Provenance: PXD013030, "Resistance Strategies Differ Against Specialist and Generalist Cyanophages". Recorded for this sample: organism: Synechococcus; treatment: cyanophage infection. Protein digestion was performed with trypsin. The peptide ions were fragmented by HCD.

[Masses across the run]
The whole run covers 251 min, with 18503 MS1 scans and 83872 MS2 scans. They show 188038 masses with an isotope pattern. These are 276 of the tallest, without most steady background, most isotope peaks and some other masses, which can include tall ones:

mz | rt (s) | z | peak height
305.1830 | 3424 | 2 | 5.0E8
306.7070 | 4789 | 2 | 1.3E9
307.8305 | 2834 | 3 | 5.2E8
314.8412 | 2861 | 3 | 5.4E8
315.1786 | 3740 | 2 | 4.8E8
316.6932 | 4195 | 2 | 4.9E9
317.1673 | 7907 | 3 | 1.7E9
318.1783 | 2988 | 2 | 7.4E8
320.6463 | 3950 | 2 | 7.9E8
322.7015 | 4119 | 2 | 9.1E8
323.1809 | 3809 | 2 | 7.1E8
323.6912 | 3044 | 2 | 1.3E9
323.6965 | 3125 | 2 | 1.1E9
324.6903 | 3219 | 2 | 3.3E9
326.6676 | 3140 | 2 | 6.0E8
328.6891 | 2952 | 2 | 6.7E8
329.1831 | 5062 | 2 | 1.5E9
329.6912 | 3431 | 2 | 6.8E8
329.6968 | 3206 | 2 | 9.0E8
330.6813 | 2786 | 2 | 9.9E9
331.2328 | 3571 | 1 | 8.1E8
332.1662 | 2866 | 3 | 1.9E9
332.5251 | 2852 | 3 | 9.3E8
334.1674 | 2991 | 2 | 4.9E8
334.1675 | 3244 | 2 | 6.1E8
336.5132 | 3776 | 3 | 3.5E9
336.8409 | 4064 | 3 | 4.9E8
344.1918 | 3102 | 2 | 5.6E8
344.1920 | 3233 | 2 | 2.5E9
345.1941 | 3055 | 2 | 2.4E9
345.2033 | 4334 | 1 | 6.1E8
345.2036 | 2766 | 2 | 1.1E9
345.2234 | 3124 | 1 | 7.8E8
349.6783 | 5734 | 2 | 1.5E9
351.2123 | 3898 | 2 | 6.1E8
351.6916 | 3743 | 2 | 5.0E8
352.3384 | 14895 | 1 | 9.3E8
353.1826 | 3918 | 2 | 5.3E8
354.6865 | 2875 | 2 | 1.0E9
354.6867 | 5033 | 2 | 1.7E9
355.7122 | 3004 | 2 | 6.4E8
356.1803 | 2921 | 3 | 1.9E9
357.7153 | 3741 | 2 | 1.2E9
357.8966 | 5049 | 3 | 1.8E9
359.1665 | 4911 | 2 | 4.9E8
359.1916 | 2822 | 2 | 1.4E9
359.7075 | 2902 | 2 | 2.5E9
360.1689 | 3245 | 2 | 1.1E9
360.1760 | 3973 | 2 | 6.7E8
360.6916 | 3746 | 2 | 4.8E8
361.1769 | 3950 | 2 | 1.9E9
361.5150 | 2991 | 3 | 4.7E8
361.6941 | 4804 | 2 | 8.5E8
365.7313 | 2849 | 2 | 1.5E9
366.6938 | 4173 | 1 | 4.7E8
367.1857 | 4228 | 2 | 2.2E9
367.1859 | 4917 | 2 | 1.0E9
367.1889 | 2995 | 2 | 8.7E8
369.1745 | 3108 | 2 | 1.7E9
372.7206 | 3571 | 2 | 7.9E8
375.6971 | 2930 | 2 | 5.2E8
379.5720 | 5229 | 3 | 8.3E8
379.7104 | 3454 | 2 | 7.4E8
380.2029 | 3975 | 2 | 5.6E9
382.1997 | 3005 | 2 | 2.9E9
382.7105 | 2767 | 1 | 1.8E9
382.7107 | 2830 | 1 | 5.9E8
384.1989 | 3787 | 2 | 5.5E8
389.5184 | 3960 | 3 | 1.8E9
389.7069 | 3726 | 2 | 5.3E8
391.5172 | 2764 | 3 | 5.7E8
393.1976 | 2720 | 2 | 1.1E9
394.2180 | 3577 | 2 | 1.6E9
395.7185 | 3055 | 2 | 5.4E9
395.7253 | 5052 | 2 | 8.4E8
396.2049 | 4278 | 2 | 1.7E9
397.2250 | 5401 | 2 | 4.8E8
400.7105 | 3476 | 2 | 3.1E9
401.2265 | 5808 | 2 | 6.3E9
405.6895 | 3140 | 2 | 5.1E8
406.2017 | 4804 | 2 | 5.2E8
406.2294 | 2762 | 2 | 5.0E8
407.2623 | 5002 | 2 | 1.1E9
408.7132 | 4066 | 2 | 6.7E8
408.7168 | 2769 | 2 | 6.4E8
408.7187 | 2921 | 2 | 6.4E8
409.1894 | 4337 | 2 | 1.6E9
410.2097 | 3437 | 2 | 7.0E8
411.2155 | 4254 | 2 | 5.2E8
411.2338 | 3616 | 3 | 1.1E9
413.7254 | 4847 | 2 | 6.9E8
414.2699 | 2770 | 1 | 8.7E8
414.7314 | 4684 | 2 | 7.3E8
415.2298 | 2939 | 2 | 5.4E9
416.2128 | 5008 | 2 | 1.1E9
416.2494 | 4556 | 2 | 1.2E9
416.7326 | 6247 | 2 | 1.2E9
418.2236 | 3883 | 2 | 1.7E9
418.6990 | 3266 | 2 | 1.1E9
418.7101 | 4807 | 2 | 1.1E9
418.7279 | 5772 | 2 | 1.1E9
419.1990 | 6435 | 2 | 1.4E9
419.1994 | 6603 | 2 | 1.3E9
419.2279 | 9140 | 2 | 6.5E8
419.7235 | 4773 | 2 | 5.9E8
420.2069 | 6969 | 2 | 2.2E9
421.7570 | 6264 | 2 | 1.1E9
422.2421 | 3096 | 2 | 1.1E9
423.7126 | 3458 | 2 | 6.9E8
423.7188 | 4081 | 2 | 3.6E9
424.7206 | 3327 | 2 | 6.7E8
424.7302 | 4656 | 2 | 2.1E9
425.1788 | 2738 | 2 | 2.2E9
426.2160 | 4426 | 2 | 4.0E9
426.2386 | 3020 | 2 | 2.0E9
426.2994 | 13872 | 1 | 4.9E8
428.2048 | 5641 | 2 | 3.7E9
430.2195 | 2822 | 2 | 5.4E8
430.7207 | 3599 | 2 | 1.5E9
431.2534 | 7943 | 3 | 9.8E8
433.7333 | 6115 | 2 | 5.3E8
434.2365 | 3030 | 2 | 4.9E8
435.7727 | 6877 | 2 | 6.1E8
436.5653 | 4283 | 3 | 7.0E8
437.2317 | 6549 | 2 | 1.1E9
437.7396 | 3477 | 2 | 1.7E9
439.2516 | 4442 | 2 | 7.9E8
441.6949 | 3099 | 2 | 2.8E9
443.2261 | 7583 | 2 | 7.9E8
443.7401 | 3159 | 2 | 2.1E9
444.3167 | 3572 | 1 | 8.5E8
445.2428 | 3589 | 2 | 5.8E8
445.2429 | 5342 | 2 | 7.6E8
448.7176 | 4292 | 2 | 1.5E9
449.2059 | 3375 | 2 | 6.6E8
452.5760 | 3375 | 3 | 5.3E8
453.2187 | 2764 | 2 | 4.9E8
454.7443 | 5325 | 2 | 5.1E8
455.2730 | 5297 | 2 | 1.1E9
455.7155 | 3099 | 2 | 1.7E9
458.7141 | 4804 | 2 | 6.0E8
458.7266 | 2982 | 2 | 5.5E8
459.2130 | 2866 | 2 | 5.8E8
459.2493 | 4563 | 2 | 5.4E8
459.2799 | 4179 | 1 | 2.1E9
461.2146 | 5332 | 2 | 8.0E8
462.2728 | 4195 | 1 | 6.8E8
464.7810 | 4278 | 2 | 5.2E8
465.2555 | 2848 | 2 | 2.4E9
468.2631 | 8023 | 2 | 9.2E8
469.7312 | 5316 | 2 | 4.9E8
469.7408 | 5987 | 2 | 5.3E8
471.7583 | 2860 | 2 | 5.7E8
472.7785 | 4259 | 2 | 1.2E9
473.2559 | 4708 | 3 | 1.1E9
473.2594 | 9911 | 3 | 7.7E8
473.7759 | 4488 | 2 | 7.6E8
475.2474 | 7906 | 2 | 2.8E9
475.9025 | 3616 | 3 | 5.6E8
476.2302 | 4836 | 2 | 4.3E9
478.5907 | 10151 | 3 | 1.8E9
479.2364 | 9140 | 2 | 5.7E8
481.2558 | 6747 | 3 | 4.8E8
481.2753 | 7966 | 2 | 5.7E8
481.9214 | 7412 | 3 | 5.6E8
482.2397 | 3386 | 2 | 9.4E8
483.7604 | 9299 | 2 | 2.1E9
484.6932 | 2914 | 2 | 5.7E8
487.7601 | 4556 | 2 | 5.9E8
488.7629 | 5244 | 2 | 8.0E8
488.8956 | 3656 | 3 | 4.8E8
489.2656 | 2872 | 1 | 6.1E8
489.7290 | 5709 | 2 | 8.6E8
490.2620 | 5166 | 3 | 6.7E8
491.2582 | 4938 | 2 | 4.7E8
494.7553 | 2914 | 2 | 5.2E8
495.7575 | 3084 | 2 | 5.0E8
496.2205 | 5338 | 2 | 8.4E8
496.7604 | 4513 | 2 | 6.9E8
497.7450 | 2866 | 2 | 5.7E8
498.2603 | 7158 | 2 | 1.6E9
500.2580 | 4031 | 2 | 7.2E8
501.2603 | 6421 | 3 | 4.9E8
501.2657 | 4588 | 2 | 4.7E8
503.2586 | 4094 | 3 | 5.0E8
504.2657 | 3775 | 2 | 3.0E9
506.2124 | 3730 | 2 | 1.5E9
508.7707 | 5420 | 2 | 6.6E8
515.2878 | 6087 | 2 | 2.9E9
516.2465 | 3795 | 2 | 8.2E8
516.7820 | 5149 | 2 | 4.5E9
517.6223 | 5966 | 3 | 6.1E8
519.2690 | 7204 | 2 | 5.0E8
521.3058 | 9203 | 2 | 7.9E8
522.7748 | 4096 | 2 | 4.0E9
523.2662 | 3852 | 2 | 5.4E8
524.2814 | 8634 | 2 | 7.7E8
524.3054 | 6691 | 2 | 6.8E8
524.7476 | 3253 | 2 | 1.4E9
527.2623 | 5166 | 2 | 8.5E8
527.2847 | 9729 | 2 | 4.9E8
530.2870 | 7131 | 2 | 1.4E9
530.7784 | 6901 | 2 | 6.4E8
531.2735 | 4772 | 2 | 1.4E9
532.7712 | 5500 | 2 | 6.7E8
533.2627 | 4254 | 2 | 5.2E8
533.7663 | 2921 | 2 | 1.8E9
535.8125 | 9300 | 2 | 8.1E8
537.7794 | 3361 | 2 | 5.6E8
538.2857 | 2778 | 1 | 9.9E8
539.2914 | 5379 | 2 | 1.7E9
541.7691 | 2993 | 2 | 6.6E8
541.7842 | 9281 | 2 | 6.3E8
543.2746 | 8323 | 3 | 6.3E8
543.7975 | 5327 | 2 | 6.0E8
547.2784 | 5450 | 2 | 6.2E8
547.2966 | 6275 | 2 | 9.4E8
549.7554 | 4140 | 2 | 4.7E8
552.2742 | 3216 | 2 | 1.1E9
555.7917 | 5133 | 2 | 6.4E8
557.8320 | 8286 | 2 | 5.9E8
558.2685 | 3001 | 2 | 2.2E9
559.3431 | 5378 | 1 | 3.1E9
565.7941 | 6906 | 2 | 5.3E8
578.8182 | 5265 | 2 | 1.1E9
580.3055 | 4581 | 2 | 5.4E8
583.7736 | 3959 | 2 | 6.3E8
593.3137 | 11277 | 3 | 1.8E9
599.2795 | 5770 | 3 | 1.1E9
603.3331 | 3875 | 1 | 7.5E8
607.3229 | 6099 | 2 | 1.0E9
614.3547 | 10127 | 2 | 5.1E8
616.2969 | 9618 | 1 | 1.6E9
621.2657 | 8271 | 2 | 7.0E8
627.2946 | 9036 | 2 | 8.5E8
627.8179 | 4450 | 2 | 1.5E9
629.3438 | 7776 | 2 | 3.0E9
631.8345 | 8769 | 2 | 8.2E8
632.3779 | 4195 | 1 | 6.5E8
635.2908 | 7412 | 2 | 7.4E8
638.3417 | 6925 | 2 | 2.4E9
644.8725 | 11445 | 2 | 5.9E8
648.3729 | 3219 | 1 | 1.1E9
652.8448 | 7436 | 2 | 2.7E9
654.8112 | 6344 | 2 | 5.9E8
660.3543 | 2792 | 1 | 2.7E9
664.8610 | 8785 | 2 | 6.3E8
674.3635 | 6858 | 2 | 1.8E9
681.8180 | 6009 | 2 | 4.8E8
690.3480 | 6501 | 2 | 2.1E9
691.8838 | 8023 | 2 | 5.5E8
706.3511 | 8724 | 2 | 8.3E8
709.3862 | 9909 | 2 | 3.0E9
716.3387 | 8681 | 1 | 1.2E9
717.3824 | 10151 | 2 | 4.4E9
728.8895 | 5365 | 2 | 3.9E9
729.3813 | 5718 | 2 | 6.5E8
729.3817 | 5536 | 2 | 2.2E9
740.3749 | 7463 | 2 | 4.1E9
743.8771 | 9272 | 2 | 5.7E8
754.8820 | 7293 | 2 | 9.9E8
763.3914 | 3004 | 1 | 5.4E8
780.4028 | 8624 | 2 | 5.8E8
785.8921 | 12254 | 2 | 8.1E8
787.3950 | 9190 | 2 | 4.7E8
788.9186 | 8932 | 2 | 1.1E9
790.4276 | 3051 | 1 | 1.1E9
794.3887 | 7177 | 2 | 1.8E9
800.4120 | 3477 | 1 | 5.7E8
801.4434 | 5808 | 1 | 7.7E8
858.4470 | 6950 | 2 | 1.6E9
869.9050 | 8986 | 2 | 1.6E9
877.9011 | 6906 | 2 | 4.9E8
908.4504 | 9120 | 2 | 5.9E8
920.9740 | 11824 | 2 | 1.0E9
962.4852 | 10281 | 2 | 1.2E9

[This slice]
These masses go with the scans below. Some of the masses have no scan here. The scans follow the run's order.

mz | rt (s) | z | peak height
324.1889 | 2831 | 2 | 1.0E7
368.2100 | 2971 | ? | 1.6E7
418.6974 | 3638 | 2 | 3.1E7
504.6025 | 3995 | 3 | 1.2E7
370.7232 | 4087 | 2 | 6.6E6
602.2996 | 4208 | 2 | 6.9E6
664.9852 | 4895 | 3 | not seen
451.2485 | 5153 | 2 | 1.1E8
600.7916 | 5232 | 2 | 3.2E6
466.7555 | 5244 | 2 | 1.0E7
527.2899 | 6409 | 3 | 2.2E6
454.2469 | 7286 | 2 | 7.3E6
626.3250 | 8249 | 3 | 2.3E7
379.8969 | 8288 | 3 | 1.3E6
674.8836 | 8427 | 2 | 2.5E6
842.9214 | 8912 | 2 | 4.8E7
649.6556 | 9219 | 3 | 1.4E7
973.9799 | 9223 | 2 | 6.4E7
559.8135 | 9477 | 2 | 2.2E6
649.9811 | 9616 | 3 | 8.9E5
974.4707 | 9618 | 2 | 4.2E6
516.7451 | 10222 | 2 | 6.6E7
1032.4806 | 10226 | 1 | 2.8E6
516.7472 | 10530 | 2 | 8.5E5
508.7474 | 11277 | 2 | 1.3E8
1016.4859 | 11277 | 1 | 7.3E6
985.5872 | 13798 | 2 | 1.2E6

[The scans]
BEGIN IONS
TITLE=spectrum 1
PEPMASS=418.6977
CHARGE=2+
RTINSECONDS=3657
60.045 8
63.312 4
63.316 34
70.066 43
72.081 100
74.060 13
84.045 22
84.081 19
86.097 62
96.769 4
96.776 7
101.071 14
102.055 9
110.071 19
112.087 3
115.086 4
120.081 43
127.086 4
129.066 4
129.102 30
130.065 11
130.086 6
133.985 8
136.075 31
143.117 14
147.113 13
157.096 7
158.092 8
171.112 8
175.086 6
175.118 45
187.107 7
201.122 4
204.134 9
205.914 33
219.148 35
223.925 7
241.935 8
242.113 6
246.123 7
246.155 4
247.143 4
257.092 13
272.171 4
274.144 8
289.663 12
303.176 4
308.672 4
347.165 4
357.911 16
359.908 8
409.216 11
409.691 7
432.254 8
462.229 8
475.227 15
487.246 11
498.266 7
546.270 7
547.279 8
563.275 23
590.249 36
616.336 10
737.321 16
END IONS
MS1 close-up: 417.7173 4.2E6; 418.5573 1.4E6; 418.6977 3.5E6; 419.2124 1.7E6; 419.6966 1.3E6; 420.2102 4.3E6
Labelled peaks: none made
ID: unknown

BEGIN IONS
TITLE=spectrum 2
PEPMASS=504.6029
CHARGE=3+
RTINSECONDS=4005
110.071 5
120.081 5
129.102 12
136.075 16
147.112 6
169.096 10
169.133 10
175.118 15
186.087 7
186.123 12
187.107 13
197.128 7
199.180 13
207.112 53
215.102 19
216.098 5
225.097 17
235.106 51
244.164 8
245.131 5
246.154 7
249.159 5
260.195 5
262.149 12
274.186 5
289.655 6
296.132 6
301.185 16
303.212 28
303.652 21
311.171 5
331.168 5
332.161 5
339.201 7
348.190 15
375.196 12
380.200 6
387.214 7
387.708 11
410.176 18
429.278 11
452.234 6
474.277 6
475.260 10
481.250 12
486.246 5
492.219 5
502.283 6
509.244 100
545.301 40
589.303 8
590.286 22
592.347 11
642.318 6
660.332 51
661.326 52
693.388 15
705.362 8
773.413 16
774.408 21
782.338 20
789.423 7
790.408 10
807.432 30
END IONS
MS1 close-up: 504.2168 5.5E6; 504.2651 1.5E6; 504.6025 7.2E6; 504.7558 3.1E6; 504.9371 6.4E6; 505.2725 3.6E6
Labelled peaks: 147.112: y1 +K, 244.164: y2 +P, 429.278: y3 +K[Carbamidomethyl], 592.347: y4 +Y, 693.388: y5 +T, 807.432: y6 +N, 502.283: y8^2+ +PV, 225.097: b2 +SH, 296.132: b3 +A, 410.176: b4 +N, 509.244: b5 +V, 303.652: b6^2+ +P, 705.362: b7 +V, 129.102: y1-H2O, 789.423: y6-H2O, 790.408: y6-NH3, 492.219: b5-NH3, 481.250: a5, 311.171: int. NVP, 110.071: immonium H, 136.075: immonium Y
ID: SHANVPVNTYK[Carbamidomethyl]PK
Estimated confidence: 0.45
Alternative assignments: SHANVPVNTYKPK[Carbamidomethyl] 0.25
The site of the modification is ambiguous.

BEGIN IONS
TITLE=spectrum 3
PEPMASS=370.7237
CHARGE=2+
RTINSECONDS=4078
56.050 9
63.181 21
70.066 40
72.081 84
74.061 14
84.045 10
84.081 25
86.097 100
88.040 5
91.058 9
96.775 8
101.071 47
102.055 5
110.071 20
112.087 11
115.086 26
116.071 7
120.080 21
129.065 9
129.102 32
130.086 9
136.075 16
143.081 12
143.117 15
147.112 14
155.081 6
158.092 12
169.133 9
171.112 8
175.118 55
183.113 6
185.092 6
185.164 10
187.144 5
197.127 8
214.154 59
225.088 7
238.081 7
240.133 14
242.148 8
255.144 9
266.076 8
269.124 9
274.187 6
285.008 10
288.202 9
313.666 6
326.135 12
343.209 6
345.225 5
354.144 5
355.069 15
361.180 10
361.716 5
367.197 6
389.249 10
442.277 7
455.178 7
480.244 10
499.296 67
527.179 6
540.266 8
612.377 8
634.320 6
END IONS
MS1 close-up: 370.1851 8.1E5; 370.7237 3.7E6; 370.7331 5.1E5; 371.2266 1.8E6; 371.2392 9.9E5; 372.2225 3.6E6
Labelled peaks: 175.118: y1 +R, 274.187: y2 +V, 442.277: y4 +AP, 612.377: y6 +GL, 101.071: a1, 158.092: a2, 361.716: precursor-H2O^2+, 242.148: int. GLA, 70.066: immonium P, 72.081: immonium V, 84.045: immonium Q-NH3, 86.097: immonium L/I, 112.087: immonium R-NH3
ID: QGLAPVR
Estimated confidence: 0.70
Alternative assignments: QLGAPVR 0.20
The peaks leave doubt about the order of one residue pair.

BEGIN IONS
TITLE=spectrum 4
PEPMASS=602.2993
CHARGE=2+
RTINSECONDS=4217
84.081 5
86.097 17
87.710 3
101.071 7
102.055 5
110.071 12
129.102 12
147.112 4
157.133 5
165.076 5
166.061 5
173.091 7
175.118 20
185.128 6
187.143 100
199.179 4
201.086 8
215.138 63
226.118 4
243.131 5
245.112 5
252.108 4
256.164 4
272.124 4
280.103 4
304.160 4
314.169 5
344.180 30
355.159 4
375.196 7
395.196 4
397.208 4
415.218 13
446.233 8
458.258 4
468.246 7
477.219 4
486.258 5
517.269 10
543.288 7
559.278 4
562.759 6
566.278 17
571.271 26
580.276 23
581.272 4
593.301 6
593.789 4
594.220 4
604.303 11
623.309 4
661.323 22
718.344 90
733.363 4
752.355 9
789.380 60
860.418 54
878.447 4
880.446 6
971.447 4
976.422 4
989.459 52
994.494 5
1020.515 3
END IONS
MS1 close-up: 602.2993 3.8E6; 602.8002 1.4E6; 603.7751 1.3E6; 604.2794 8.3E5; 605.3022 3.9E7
Labelled peaks: 175.118: y1 +R, 304.160: y2 +E, 375.196: y3 +A, 446.233: y4 +A, 517.269: y5 +A, 604.303: y6 +S, 661.323: y7 +G, 718.344: y8 +G, 789.380: y9 +A, 395.196: y9^2+, 860.418: y10 +A, 989.459: y11 +E, 215.138: b2 +TL, 344.180: b3 +E, 415.218: b4 +A, 486.258: b5 +A, 971.447: y11-H2O, 397.208: b4-H2O, 468.246: b5-H2O, 187.143: a2, 458.258: a5, 593.789: precursor-NH3^2+, 173.091: int. EA-CO, 201.086: int. EA, 243.131: int. LE, 272.124: int. EAA, 314.169: int. LEA, 86.097: immonium L/I, 102.055: immonium E
ID: TLEAAGGSAAAER
Estimated confidence: 0.99
Alternative assignments: none

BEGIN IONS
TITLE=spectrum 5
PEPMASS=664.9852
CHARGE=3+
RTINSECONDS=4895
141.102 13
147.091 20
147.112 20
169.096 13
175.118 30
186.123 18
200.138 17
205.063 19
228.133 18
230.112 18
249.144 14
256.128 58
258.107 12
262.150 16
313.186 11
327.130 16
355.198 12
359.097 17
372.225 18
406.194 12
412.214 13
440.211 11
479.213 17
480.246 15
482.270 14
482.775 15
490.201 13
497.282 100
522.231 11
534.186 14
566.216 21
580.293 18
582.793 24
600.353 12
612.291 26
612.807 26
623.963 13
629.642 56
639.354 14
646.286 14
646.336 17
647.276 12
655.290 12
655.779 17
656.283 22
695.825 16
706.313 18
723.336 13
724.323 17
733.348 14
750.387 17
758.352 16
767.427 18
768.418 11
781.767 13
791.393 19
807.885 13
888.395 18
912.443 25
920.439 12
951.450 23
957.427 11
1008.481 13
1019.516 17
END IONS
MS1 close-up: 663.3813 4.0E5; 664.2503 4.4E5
Labelled peaks: none made
ID: unassigned

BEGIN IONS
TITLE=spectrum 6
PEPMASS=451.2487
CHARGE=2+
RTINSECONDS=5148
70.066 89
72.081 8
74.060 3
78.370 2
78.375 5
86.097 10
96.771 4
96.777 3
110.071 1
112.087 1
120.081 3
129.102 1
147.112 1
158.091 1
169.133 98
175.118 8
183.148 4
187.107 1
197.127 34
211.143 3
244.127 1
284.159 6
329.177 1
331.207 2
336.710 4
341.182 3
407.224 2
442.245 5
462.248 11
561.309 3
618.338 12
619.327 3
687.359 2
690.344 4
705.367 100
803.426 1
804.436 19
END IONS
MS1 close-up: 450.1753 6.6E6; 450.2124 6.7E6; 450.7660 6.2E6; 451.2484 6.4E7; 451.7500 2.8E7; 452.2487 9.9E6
Labelled peaks: 175.118: y1 +R, 331.207: y3 +VG, 462.248: y4 +M, 561.309: y5 +V, 618.338: y6 +G, 705.367: y7 +S, 804.436: y8 +V, 197.127: b2 +PV, 284.159: b3 +S, 341.182: b4 +G, 158.091: y1-NH3, 687.359: y7-H2O, 169.133: a2, 442.245: precursor-H2O^2+, 187.107: int. VS, 244.127: int. VSG, 70.066: immonium P, 72.081: immonium V, 112.087: immonium R-NH3
ID: PVSGVMVGR
Estimated confidence: 0.99
Alternative assignments: none

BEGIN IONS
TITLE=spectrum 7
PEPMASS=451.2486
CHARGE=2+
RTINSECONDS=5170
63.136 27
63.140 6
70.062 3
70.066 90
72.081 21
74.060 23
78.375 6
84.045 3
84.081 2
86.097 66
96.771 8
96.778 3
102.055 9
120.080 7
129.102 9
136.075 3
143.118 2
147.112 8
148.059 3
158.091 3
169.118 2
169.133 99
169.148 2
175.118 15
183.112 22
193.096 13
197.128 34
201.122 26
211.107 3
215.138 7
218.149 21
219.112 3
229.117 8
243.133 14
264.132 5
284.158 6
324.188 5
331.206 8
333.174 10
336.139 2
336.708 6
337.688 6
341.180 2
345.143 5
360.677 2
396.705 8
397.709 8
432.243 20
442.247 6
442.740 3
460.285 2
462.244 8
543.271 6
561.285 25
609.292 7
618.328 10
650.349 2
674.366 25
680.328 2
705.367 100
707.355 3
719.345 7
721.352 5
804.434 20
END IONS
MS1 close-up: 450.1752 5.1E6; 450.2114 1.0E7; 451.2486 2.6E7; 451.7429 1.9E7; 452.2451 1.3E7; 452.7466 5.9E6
Same precursor as scan 6 and at about the same time. The peaks in common include scan 6's b2, b3, b4, y1, y3, y4, y7 and y8.
Labelled peaks: 175.118: y1 +R, 331.206: y3 +VG, 462.244: y4 +M, 705.367: y7 +SGV, 804.434: y8 +V, 197.128: b2 +PV, 284.158: b3 +S, 341.180: b4 +G, 158.091: y1-NH3, 169.133: a2, 70.066: immonium P, 72.081: immonium V
ID: PVSGVMVGR
Estimated confidence: 0.99
Alternative assignments: none

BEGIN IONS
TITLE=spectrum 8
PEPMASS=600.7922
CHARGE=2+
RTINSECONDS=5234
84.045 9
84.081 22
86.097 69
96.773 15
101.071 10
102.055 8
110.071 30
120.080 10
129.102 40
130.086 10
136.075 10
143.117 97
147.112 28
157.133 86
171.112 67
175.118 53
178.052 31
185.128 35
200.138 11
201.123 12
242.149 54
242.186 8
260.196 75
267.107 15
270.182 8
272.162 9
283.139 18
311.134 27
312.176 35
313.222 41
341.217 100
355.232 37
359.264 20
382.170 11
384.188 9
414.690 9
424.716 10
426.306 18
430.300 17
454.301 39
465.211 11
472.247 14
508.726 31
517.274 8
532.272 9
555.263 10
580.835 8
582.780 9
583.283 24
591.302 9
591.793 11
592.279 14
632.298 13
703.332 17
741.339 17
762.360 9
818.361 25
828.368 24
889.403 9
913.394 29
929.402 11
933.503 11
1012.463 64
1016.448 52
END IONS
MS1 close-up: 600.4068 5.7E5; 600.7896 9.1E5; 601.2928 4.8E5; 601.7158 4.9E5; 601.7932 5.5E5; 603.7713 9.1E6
Labelled peaks: 175.118: y1 +R, 312.176: y2 +H, 555.263: y4 +QD, 741.339: y5 +W, 828.368: y6 +S, 414.690: y6^2+, 465.211: y7^2+ +T, 1016.448: y8 +S, 508.726: y8^2+, 185.128: b2 +AI, 272.162: b3 +S, 889.403: b8, 157.133: a2, 591.793: precursor-H2O^2+, 592.279: precursor-NH3^2+, 84.045: immonium Q-NH3, 86.097: immonium L/I, 101.071: immonium Q, 110.071: immonium H
ID: AISTSWQDHR
Estimated confidence: 0.99
Alternative assignments: none

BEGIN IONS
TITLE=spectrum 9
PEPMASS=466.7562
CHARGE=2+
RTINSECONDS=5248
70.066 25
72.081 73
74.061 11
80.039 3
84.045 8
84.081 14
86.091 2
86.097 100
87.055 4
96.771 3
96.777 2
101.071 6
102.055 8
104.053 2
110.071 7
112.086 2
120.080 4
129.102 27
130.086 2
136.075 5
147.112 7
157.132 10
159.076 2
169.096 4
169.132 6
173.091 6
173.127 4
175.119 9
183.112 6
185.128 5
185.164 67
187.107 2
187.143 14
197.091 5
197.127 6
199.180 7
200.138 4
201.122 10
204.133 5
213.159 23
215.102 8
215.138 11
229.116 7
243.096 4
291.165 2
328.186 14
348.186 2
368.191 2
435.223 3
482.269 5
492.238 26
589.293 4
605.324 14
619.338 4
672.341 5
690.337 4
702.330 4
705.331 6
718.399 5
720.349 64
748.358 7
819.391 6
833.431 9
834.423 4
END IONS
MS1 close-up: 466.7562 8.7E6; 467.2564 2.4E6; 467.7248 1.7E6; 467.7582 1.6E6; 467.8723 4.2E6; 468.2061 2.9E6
Labelled peaks: 147.112: y1 +K, 204.133: y2 +G, 291.165: y3 +S, 348.186: y4 +G, 492.238: y6 +GS, 605.324: y7 +L, 720.349: y8 +D, 833.431: y9 +L, 213.159: b2 +VL, 328.186: b3 +D, 129.102: y1-H2O, 130.086: y1-NH3, 187.107: y2-NH3, 185.164: a2, 201.122: int. LD-CO, 229.116: int. LD, 72.081: immonium V, 84.081: immonium K-NH3, 86.097: immonium L/I
ID: VLDLGSGSGK
Estimated confidence: 0.99
Alternative assignments: none

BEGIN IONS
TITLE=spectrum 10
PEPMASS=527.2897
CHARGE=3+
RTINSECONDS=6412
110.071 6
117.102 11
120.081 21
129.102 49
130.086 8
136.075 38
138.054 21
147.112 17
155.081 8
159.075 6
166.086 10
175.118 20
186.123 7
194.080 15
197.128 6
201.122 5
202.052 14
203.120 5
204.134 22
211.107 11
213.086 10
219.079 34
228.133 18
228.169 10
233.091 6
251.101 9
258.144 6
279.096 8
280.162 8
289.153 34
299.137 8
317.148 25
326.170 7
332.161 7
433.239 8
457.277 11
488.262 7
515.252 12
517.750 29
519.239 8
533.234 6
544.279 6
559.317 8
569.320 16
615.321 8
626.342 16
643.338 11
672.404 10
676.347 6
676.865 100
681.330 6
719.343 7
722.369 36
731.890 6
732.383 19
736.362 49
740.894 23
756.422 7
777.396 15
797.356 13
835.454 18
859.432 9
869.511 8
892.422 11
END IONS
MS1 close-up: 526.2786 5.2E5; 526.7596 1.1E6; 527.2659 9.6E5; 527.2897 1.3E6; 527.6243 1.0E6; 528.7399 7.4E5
Labelled peaks: 175.118: y1 +R, 559.317: y5, 280.162: y5^2+, 672.404: y6 +L, 569.320: y10^2+, 626.342: y11^2+ +N, 676.865: y12^2+ +T, 740.894: y13^2+ +Q, 228.133: b2 +VQ, 731.890: y13-H2O^2+, 732.383: y13-NH3^2+, 211.107: b2-NH3, 326.170: int. PDL
ID: VQTNPRPDLPLSSR
Estimated confidence: 0.99
Alternative assignments: none

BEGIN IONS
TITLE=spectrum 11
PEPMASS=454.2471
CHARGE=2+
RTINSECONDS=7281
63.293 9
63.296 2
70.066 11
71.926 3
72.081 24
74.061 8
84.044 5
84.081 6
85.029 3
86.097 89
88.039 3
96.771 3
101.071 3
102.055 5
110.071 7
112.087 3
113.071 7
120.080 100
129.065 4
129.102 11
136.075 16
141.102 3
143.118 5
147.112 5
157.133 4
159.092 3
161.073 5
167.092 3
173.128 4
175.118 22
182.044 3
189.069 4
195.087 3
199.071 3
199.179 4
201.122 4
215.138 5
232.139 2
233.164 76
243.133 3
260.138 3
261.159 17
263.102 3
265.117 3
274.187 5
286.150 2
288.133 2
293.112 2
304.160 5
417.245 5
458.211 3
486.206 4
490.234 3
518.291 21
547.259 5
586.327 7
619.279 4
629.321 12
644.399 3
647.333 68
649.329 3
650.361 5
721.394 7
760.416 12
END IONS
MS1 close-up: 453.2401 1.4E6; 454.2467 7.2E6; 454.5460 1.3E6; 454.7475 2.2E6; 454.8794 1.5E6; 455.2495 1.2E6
Labelled peaks: 175.118: y1 +R, 304.160: y2 +E, 417.245: y3 +L, 518.291: y4 +T, 647.333: y5 +E, 760.416: y6 +L, 261.159: b2 +FL, 286.150: y2-H2O, 629.321: y5-H2O, 586.327: b5-H2O, 233.164: a2, 215.138: int. TL, 243.133: int. LE, 74.061: immonium T, 84.044: immonium E-H2O, 86.097: immonium L/I, 102.055: immonium E, 112.087: immonium R-NH3, 120.080: immonium F
ID: FLETLER
Estimated confidence: 0.99
Alternative assignments: none

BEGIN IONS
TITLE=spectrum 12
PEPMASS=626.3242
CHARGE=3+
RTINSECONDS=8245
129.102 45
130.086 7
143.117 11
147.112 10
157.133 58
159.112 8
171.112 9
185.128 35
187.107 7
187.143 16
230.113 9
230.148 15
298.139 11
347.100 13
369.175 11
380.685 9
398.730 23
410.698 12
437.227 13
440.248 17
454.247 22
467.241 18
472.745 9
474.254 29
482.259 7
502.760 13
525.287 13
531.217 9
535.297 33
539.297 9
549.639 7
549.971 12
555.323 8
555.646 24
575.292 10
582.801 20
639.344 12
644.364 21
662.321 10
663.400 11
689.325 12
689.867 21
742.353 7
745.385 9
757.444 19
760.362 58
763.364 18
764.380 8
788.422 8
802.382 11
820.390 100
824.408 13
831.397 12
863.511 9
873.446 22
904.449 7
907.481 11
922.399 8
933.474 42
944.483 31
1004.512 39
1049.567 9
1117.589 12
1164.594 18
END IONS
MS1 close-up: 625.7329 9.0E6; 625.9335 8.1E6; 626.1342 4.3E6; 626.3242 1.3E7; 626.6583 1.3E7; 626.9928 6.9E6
Labelled peaks: 147.112: y1 +K, 575.292: y5, 662.321: y6 +S, 763.364: y7 +T, 820.390: y8 +G, 410.698: y8^2+, 933.474: y9 +I, 467.241: y9^2+, 1004.512: y10 +A, 502.760: y10^2+, 1117.589: y11 +I, 824.408: y16^2+, 230.148: b2 +TK, 689.325: b6, 760.362: b7 +A, 380.685: b7^2+, 873.446: b8 +I, 437.227: b8^2+, 944.483: b9 +A, 472.745: b9^2+, 129.102: y1-H2O, 130.086: y1-NH3, 802.382: y8-H2O, 742.353: b7-H2O, 143.117: int. IG-CO, 157.133: int. AL-CO, 171.112: int. IG, 185.128: int. AL, 347.100: int. C[Carbamidomethyl]DA
ID: TKC[Carbamidomethyl]DALAIAIGTSHGAYK
Estimated confidence: 0.99
Alternative assignments: none

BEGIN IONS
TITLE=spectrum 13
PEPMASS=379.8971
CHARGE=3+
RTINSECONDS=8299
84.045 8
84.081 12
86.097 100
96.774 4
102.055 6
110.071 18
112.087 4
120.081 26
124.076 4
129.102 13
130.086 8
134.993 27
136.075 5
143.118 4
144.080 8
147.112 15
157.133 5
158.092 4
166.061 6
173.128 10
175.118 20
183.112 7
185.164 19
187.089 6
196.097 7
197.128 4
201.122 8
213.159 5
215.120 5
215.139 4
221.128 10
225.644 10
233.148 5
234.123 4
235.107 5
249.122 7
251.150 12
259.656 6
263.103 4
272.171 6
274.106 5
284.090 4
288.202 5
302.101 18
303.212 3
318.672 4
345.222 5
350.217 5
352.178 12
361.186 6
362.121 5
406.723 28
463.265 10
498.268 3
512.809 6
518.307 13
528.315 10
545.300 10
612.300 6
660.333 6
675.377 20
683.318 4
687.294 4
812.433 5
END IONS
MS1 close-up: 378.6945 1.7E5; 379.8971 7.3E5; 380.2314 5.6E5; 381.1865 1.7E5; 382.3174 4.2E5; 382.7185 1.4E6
Labelled peaks: 147.112: y1 +K, 528.315: y5, 675.377: y6 +F, 812.433: y7 +H, 406.723: y7^2+, 463.265: y8^2+ +L, 213.159: b2 +LV, 129.102: y1-H2O, 130.086: y1-NH3, 185.164: a2, 251.150: int. LH, 350.217: int. VLH, 84.045: immonium Q-NH3, 84.081: immonium K-NH3, 86.097: immonium L/I, 110.071: immonium H, 120.081: immonium F
ID: LVLHFGPQVK
Estimated confidence: 0.99
Alternative assignments: none

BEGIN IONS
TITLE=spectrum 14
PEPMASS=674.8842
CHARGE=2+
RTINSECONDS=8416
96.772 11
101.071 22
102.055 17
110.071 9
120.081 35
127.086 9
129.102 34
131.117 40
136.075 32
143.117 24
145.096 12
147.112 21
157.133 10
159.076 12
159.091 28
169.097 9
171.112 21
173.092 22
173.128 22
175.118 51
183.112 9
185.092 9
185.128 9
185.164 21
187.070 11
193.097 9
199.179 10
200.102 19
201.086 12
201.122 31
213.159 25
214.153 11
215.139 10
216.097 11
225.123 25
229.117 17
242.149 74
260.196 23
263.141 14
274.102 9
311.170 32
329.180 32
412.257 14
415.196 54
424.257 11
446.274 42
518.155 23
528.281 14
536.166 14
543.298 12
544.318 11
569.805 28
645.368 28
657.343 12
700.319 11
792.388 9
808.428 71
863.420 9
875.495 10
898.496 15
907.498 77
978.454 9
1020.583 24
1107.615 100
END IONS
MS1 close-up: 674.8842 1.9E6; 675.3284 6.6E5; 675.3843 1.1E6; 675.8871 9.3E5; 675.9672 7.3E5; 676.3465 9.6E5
Labelled peaks: 175.118: y1 +R, 544.318: y4 +QLQ, 645.368: y5 +T, 808.428: y6 +Y, 907.498: y7 +V, 1020.583: y8 +I, 1107.615: y9 +S, 242.149: b2 +LQ, 329.180: b3 +S, 225.123: b2-NH3, 311.170: b3-H2O, 424.257: b4-H2O, 214.153: a2, 101.071: immonium Q, 136.075: immonium Y
ID: LQSIVYTQLQR
Estimated confidence: 0.99
Alternative assignments: none

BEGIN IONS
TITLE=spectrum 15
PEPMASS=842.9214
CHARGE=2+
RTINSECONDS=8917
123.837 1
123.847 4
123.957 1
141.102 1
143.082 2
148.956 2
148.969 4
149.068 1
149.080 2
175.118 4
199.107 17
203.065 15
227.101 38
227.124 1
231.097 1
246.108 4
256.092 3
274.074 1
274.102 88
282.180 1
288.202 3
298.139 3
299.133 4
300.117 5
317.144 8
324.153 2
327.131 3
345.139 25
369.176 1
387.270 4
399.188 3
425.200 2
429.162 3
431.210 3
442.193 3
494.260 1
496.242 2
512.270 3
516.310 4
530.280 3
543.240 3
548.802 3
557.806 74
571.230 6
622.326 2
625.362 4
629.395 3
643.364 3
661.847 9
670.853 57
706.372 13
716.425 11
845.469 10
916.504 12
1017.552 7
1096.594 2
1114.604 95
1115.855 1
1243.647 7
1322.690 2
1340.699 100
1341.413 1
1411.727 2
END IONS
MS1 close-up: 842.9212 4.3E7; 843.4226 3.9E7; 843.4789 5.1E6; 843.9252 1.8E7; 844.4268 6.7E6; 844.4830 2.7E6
Labelled peaks: 175.118: y1 +R, 288.202: y2 +I, 387.270: y3 +V, 516.310: y4 +E, 629.395: y5 +L, 716.425: y6 +S, 845.469: y7 +E, 916.504: y8 +A, 1017.552: y9 +T, 1114.604: y10 +P, 557.806: y10^2+, 1243.647: y11 +E, 622.326: y11^2+, 1340.699: y12 +P, 670.853: y12^2+, 1411.727: y13 +A, 706.372: y13^2+, 203.065: b2 +SD, 274.102: b3 +A, 345.139: b4 +A, 442.193: b5 +P, 571.230: b6 +E, 1096.594: y10-H2O, 548.802: y10-H2O^2+, 1322.690: y12-H2O, 661.847: y12-H2O^2+, 256.092: b3-H2O, 327.131: b4-H2O, 246.108: a3, 317.144: a4, 543.240: a6, 143.082: int. AA, 199.107: int. PT, 227.101: int. PE, 298.139: int. APE, 324.153: int. PEP, 369.176: int. AAPE, 399.188: int. EPTA, 425.200: int. PEPT
ID: SDAAPEPTAESLEVIR
Estimated confidence: 0.99
Alternative assignments: none

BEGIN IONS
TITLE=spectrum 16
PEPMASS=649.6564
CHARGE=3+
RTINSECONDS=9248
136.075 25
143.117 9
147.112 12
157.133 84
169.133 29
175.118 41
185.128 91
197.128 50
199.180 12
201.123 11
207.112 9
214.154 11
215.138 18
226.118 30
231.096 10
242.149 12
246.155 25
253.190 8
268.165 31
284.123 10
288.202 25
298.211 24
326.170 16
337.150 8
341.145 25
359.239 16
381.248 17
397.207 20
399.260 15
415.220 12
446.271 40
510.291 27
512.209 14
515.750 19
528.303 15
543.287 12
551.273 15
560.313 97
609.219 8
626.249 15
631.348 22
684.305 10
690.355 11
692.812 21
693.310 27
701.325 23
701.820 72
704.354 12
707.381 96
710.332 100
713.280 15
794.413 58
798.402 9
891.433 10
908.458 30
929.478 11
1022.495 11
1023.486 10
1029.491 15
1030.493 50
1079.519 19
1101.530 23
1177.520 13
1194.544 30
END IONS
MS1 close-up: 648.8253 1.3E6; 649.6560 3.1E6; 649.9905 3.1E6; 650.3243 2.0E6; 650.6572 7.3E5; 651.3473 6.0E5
Labelled peaks: 175.118: y1 +R, 246.155: y2 +A, 359.239: y3 +L, 446.271: y4 +S, 560.313: y5 +N, 707.381: y6 +F, 794.413: y7 +S, 908.458: y8 +N, 1022.495: y9 +N, 1079.519: y10 +G, 1194.544: y11 +D, 710.332: y13^2+ +PQ, 185.128: b2 +AL, 298.211: b3 +L, 399.260: b4 +T, 528.303: b5 +E, 543.287: y5-NH3, 690.355: y6-NH3, 891.433: y8-NH3, 1177.520: y11-NH3, 701.325: y13-H2O^2+, 701.820: y13-NH3^2+, 381.248: b4-H2O, 510.291: b5-H2O, 157.133: a2, 197.128: int. LT-H2O, 201.123: int. SL, 215.138: int. LT, 226.118: int. PQ, 231.096: int. TE, 341.145: int. PQD, 512.209: int. PQDGN, 626.249: int. PQDGNN
ID: ALLTEPQDGNNSFNSLAR
Estimated confidence: 0.99
Alternative assignments: none

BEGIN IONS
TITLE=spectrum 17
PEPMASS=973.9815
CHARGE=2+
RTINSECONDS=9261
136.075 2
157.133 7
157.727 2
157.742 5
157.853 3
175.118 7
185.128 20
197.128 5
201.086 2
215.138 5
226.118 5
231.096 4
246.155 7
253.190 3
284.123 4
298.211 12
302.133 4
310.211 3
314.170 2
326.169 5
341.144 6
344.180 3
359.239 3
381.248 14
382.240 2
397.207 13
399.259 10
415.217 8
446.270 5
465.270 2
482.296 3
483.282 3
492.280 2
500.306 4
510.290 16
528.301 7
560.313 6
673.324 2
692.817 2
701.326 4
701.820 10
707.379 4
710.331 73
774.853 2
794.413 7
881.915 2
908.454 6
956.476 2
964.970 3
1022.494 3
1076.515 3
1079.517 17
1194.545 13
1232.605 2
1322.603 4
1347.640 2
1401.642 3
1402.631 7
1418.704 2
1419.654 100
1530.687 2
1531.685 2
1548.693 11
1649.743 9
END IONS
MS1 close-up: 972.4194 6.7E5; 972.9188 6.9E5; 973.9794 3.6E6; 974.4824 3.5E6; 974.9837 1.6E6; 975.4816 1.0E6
Same neutral mass as scan 16, in a different charge state and at about the same time. The peaks in common include that scan's y5, y6, y7, y8, y9, y10, y11 and y13^2+.
Labelled peaks: 175.118: y1 +R, 246.155: y2 +A, 359.239: y3 +L, 446.270: y4 +S, 560.313: y5 +N, 707.379: y6 +F, 794.413: y7 +S, 908.454: y8 +N, 1022.494: y9 +N, 1079.517: y10 +G, 1194.545: y11 +D, 1322.603: y12 +Q, 1419.654: y13 +P, 710.331: y13^2+, 1548.693: y14 +E, 774.853: y14^2+, 1649.743: y15 +T, 881.915: y16^2+ +L, 185.128: b2 +AL, 298.211: b3 +L, 399.259: b4 +T, 528.301: b5 +E, 1401.642: y13-H2O, 1402.631: y13-NH3, 701.326: y13-H2O^2+, 701.820: y13-NH3^2+, 1530.687: y14-H2O, 381.248: b4-H2O, 510.290: b5-H2O, 157.133: a2, 500.306: a5, 964.970: precursor-H2O^2+, 197.128: int. LT-H2O, 215.138: int. LT, 226.118: int. PQ, 231.096: int. TE, 326.169: int. LTE-H2O, 341.144: int. PQD, 344.180: int. LTE, 1531.685: y14-H2O iso1
ID: ALLTEPQDGNNSFNSLAR
Estimated confidence: 0.99
Alternative assignments: none

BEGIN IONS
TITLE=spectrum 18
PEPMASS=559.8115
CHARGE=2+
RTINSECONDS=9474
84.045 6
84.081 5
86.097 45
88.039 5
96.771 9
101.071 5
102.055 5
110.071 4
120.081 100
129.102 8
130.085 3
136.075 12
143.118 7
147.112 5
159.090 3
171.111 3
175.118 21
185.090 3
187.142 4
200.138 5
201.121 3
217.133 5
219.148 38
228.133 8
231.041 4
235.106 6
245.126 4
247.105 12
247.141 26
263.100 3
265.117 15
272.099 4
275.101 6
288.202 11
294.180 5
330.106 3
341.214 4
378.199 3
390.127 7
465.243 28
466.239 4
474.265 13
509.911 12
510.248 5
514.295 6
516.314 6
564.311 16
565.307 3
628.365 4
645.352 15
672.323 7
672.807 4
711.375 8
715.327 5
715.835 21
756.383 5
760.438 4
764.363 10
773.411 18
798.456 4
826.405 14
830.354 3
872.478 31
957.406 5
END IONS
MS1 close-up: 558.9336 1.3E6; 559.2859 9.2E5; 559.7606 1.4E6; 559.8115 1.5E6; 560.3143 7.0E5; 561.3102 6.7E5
Labelled peaks: 175.118: y1 +R, 516.314: y4 +LVE, 645.352: y5 +E, 773.411: y6 +Q, 872.478: y7 +V, 247.141: b2 +FV, 474.265: b4 +VQ, 756.383: y6-NH3, 378.199: y6-H2O^2+, 219.148: a2, 200.138: int. VQ-CO, 228.133: int. VQ, 84.045: immonium E-H2O, 86.097: immonium L/I, 101.071: immonium Q, 102.055: immonium E, 120.081: immonium F
ID: FVVQELVER
Estimated confidence: 0.99
Alternative assignments: none

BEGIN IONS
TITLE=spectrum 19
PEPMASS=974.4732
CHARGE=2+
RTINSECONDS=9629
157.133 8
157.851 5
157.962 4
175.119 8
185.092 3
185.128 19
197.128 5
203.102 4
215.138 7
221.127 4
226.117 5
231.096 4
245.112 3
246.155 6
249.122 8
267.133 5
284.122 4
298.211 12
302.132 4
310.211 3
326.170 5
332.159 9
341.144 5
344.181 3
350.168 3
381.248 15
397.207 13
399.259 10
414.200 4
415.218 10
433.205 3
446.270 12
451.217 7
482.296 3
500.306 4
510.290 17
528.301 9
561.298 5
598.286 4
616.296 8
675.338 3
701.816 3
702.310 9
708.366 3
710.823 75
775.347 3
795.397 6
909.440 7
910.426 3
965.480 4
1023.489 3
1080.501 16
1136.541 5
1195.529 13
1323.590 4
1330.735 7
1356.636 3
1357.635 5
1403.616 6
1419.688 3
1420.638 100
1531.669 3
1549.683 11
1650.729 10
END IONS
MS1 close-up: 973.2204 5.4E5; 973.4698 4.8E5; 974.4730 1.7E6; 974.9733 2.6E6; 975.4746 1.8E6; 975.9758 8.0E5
Against scan 17, the neutral mass is about 0.98 Da heavier. Recurring here: scan 17's b2, b3, b4, b5, y1, y2 and y4. Shifted by that mass: scan 17's y5 to 561.298, y6 to 708.366, y7 to 795.397, y8 to 909.440, y9 to 1023.489.
Labelled peaks: 175.119: y1 +R, 246.155: y2 +A, 446.270: y4 +SL, 561.298: y5 +N[Deamidated], 708.366: y6 +F, 795.397: y7 +S, 909.440: y8 +N, 1023.489: y9 +N, 1080.501: y10 +G, 1195.529: y11 +D, 1323.590: y12 +Q, 1420.638: y13 +P, 710.823: y13^2+, 1549.683: y14 +E, 775.347: y14^2+, 1650.729: y15 +T, 185.128: b2 +AL, 298.211: b3 +L, 399.259: b4 +T, 528.301: b5 +E, 1403.616: y13-NH3, 701.816: y13-H2O^2+, 702.310: y13-NH3^2+, 1531.669: y14-H2O, 381.248: b4-H2O, 510.290: b5-H2O, 157.133: a2, 500.306: a5, 197.128: int. LT-H2O, 203.102: int. TE-CO, 215.138: int. LT, 226.117: int. PQ, 231.096: int. TE, 326.170: int. LTE-H2O, 341.144: int. PQD, 344.181: int. LTE
ID: ALLTEPQDGNNSFN[Deamidated]SLAR
Estimated confidence: 0.99
Alternative assignments: none

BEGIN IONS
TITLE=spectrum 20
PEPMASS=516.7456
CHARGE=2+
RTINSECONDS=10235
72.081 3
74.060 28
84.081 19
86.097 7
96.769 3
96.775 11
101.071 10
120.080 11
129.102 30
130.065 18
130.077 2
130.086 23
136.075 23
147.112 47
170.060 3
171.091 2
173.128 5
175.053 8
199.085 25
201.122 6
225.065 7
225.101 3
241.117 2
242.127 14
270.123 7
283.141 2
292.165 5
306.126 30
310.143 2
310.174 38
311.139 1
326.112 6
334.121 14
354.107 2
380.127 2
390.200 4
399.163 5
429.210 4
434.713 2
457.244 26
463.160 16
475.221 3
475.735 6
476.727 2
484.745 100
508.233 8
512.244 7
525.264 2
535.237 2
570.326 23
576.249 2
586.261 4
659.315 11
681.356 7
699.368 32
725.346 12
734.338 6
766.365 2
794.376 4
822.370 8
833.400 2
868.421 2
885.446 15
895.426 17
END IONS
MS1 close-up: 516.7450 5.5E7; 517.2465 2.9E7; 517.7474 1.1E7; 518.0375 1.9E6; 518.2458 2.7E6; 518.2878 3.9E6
Labelled peaks: 147.112: y1 +K, 310.174: y2 +Y, 457.244: y3 +F, 570.326: y4 +I, 699.368: y5 +E, 885.446: y6 +W, 334.121: b2 +M[Oxidation]W, 463.160: b3 +E, 576.249: b4 +I, 129.102: y1-H2O, 130.086: y1-NH3, 292.165: y2-H2O, 681.356: y5-H2O, 868.421: y6-NH3, 434.713: y6-NH3^2+, 270.123: b2-CH4SO, 399.163: b3-CH4SO, 512.244: b4-CH4SO, 659.315: b5-CH4SO, 306.126: a2, 484.745: precursor-CH4SO^2+, 508.233: precursor-NH3^2+, 283.141: int. FY-CO, 311.139: int. FY, 390.200: int. EIF, 429.210: int. WEI, 84.081: immonium K-NH3, 86.097: immonium L/I, 120.080: immonium F, 136.075: immonium Y
ID: M[Oxidation]WEIFYK
Estimated confidence: 0.99
Alternative assignments: none

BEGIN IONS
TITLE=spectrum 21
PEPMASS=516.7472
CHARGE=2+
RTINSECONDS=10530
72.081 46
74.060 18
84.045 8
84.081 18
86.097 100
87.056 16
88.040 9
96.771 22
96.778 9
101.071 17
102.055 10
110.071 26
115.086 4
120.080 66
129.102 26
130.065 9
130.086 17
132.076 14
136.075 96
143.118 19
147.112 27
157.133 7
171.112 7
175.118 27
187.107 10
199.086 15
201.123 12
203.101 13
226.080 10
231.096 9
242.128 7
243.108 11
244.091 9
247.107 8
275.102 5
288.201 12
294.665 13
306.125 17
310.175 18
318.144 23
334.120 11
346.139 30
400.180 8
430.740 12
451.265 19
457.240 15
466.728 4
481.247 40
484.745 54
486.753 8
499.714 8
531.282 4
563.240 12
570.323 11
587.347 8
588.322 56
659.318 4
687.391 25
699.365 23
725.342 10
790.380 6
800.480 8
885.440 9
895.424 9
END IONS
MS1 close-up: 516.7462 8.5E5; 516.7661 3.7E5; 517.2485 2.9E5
Same precursor as scan 20, but 5 min later. Shared peaks include scan 20's b2, y1, y2, y3, y4, y5 and y6.
Labelled peaks: 147.112: y1 +K, 310.175: y2 +Y, 457.240: y3 +F, 570.323: y4 +I, 699.365: y5 +E, 885.440: y6 +W, 334.120: b2 +M[Oxidation]W, 129.102: y1-H2O, 130.086: y1-NH3, 659.318: b5-CH4SO, 306.125: a2, 484.745: precursor-CH4SO^2+, 84.045: immonium E-H2O, 84.081: immonium K-NH3, 86.097: immonium L/I, 102.055: immonium E, 120.080: immonium F, 136.075: immonium Y
ID: M[Oxidation]WEIFYK
Estimated confidence: 0.99
Alternative assignments: none

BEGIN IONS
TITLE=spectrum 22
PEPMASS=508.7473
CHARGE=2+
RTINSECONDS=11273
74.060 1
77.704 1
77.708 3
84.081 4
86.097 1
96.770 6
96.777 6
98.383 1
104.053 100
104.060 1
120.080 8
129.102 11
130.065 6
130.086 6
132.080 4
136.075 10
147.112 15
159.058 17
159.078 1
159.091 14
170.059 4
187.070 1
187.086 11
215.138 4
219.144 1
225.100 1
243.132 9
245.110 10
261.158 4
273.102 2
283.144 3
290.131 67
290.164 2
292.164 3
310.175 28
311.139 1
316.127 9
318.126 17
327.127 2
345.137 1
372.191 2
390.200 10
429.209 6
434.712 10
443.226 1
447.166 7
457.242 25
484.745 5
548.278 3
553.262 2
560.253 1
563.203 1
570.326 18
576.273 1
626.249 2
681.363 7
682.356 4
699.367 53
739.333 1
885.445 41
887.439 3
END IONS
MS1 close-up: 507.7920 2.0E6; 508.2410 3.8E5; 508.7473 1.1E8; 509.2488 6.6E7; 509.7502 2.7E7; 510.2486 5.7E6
Relative to scan 20, this peptide measures about 16.00 Da lighter. Shared peaks include scan 20's y1, y2, y3, y4, y5 and y6. Moved by the same mass: scan 20's b2 to 318.126, b3 to 447.166, b4 to 560.253.
Labelled peaks: 147.112: y1 +K, 310.175: y2 +Y, 457.242: y3 +F, 570.326: y4 +I, 699.367: y5 +E, 885.445: y6 +W, 443.226: y6^2+, 318.126: b2 +MW, 447.166: b3 +E, 560.253: b4 +I, 129.102: y1-H2O, 130.086: y1-NH3, 292.164: y2-H2O, 681.363: y5-H2O, 434.712: y6-NH3^2+, 290.131: a2, 215.138: int. EI-CO, 243.132: int. EI, 261.158: int. IF, 283.144: int. FY-CO, 311.139: int. FY, 316.127: int. WE, 372.191: int. EIF-H2O, 390.200: int. EIF, 429.209: int. WEI, 553.262: int. EIFY, 84.081: immonium K-NH3, 86.097: immonium L/I, 104.053: immonium M, 120.080: immonium F, 136.075: immonium Y, 159.091: immonium W
ID: MWEIFYK
Estimated confidence: 0.99
Alternative assignments: none

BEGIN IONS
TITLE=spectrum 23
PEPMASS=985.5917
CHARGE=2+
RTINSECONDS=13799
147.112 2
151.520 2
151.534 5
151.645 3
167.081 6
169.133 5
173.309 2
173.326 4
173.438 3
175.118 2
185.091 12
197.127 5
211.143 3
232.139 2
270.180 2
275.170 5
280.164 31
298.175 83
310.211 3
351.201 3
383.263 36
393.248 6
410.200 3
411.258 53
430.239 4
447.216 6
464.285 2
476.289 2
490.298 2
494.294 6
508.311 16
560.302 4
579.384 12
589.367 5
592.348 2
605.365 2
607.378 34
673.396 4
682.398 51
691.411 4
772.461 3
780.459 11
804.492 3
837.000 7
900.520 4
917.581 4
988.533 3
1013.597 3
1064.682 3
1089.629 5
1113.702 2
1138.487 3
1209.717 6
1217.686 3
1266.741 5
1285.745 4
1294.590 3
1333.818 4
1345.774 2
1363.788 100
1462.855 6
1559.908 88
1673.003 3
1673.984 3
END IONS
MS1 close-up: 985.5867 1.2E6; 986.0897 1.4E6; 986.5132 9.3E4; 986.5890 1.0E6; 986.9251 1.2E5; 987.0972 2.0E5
Labelled peaks: 147.112: y1 +K, 275.170: y3 +GA, 447.216: y5 +GD, 560.302: y6 +L, 772.461: y8 +VL, 900.520: y9 +Q, 1013.597: y10 +L, 1209.717: y12 +PV, 605.365: y12^2+, 1266.741: y13 +G, 1363.788: y14 +P, 682.398: y14^2+, 1462.855: y15 +V, 1559.908: y16 +P, 780.459: y16^2+, 1673.003: y17 +L, 837.000: y17^2+, 185.091: b2 +PS, 298.175: b3 +L, 411.258: b4 +L, 508.311: b5 +P, 607.378: b6 +V, 1345.774: y14-H2O, 167.081: b2-H2O, 280.164: b3-H2O, 393.248: b4-H2O, 490.298: b5-H2O, 589.367: b6-H2O, 270.180: a3, 383.263: a4, 579.384: a6, 169.133: int. PV-CO, 197.127: int. PV, 211.143: int. LP, 310.211: int. LPV, 351.201: int. PVPG, 464.285: int. PGPVL
ID: PSLLPVPGPVLQVLLGDGAK
Estimated confidence: 0.99
Alternative assignments: none

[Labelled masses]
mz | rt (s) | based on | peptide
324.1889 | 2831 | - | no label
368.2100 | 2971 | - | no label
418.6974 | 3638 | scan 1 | no label
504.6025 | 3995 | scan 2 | SHANVPVNTYK[Carbamidomethyl]PK (only a guess)
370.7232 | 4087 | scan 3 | QGLAPVR (uncertain)
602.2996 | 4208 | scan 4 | TLEAAGGSAAAER
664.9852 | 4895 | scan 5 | no label
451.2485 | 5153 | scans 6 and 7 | PVSGVMVGR
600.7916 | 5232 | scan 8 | AISTSWQDHR
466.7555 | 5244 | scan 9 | VLDLGSGSGK
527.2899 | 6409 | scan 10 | VQTNPRPDLPLSSR
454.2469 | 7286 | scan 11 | FLETLER
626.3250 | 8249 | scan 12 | TKC[Carbamidomethyl]DALAIAIGTSHGAYK
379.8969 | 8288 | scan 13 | LVLHFGPQVK
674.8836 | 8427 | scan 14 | LQSIVYTQLQR
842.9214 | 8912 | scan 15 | SDAAPEPTAESLEVIR
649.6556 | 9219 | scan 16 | ALLTEPQDGNNSFNSLAR
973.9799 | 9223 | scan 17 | ALLTEPQDGNNSFNSLAR
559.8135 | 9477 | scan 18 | FVVQELVER
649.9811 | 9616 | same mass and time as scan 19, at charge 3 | ALLTEPQDGNNSFN[Deamidated]SLAR
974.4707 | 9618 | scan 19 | ALLTEPQDGNNSFN[Deamidated]SLAR
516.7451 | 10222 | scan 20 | M[Oxidation]WEIFYK
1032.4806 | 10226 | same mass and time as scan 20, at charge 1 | M[Oxidation]WEIFYK
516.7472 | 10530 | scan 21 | M[Oxidation]WEIFYK
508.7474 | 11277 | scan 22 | MWEIFYK
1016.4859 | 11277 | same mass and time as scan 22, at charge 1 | MWEIFYK
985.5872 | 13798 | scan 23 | PSLLPVPGPVLQVLLGDGAK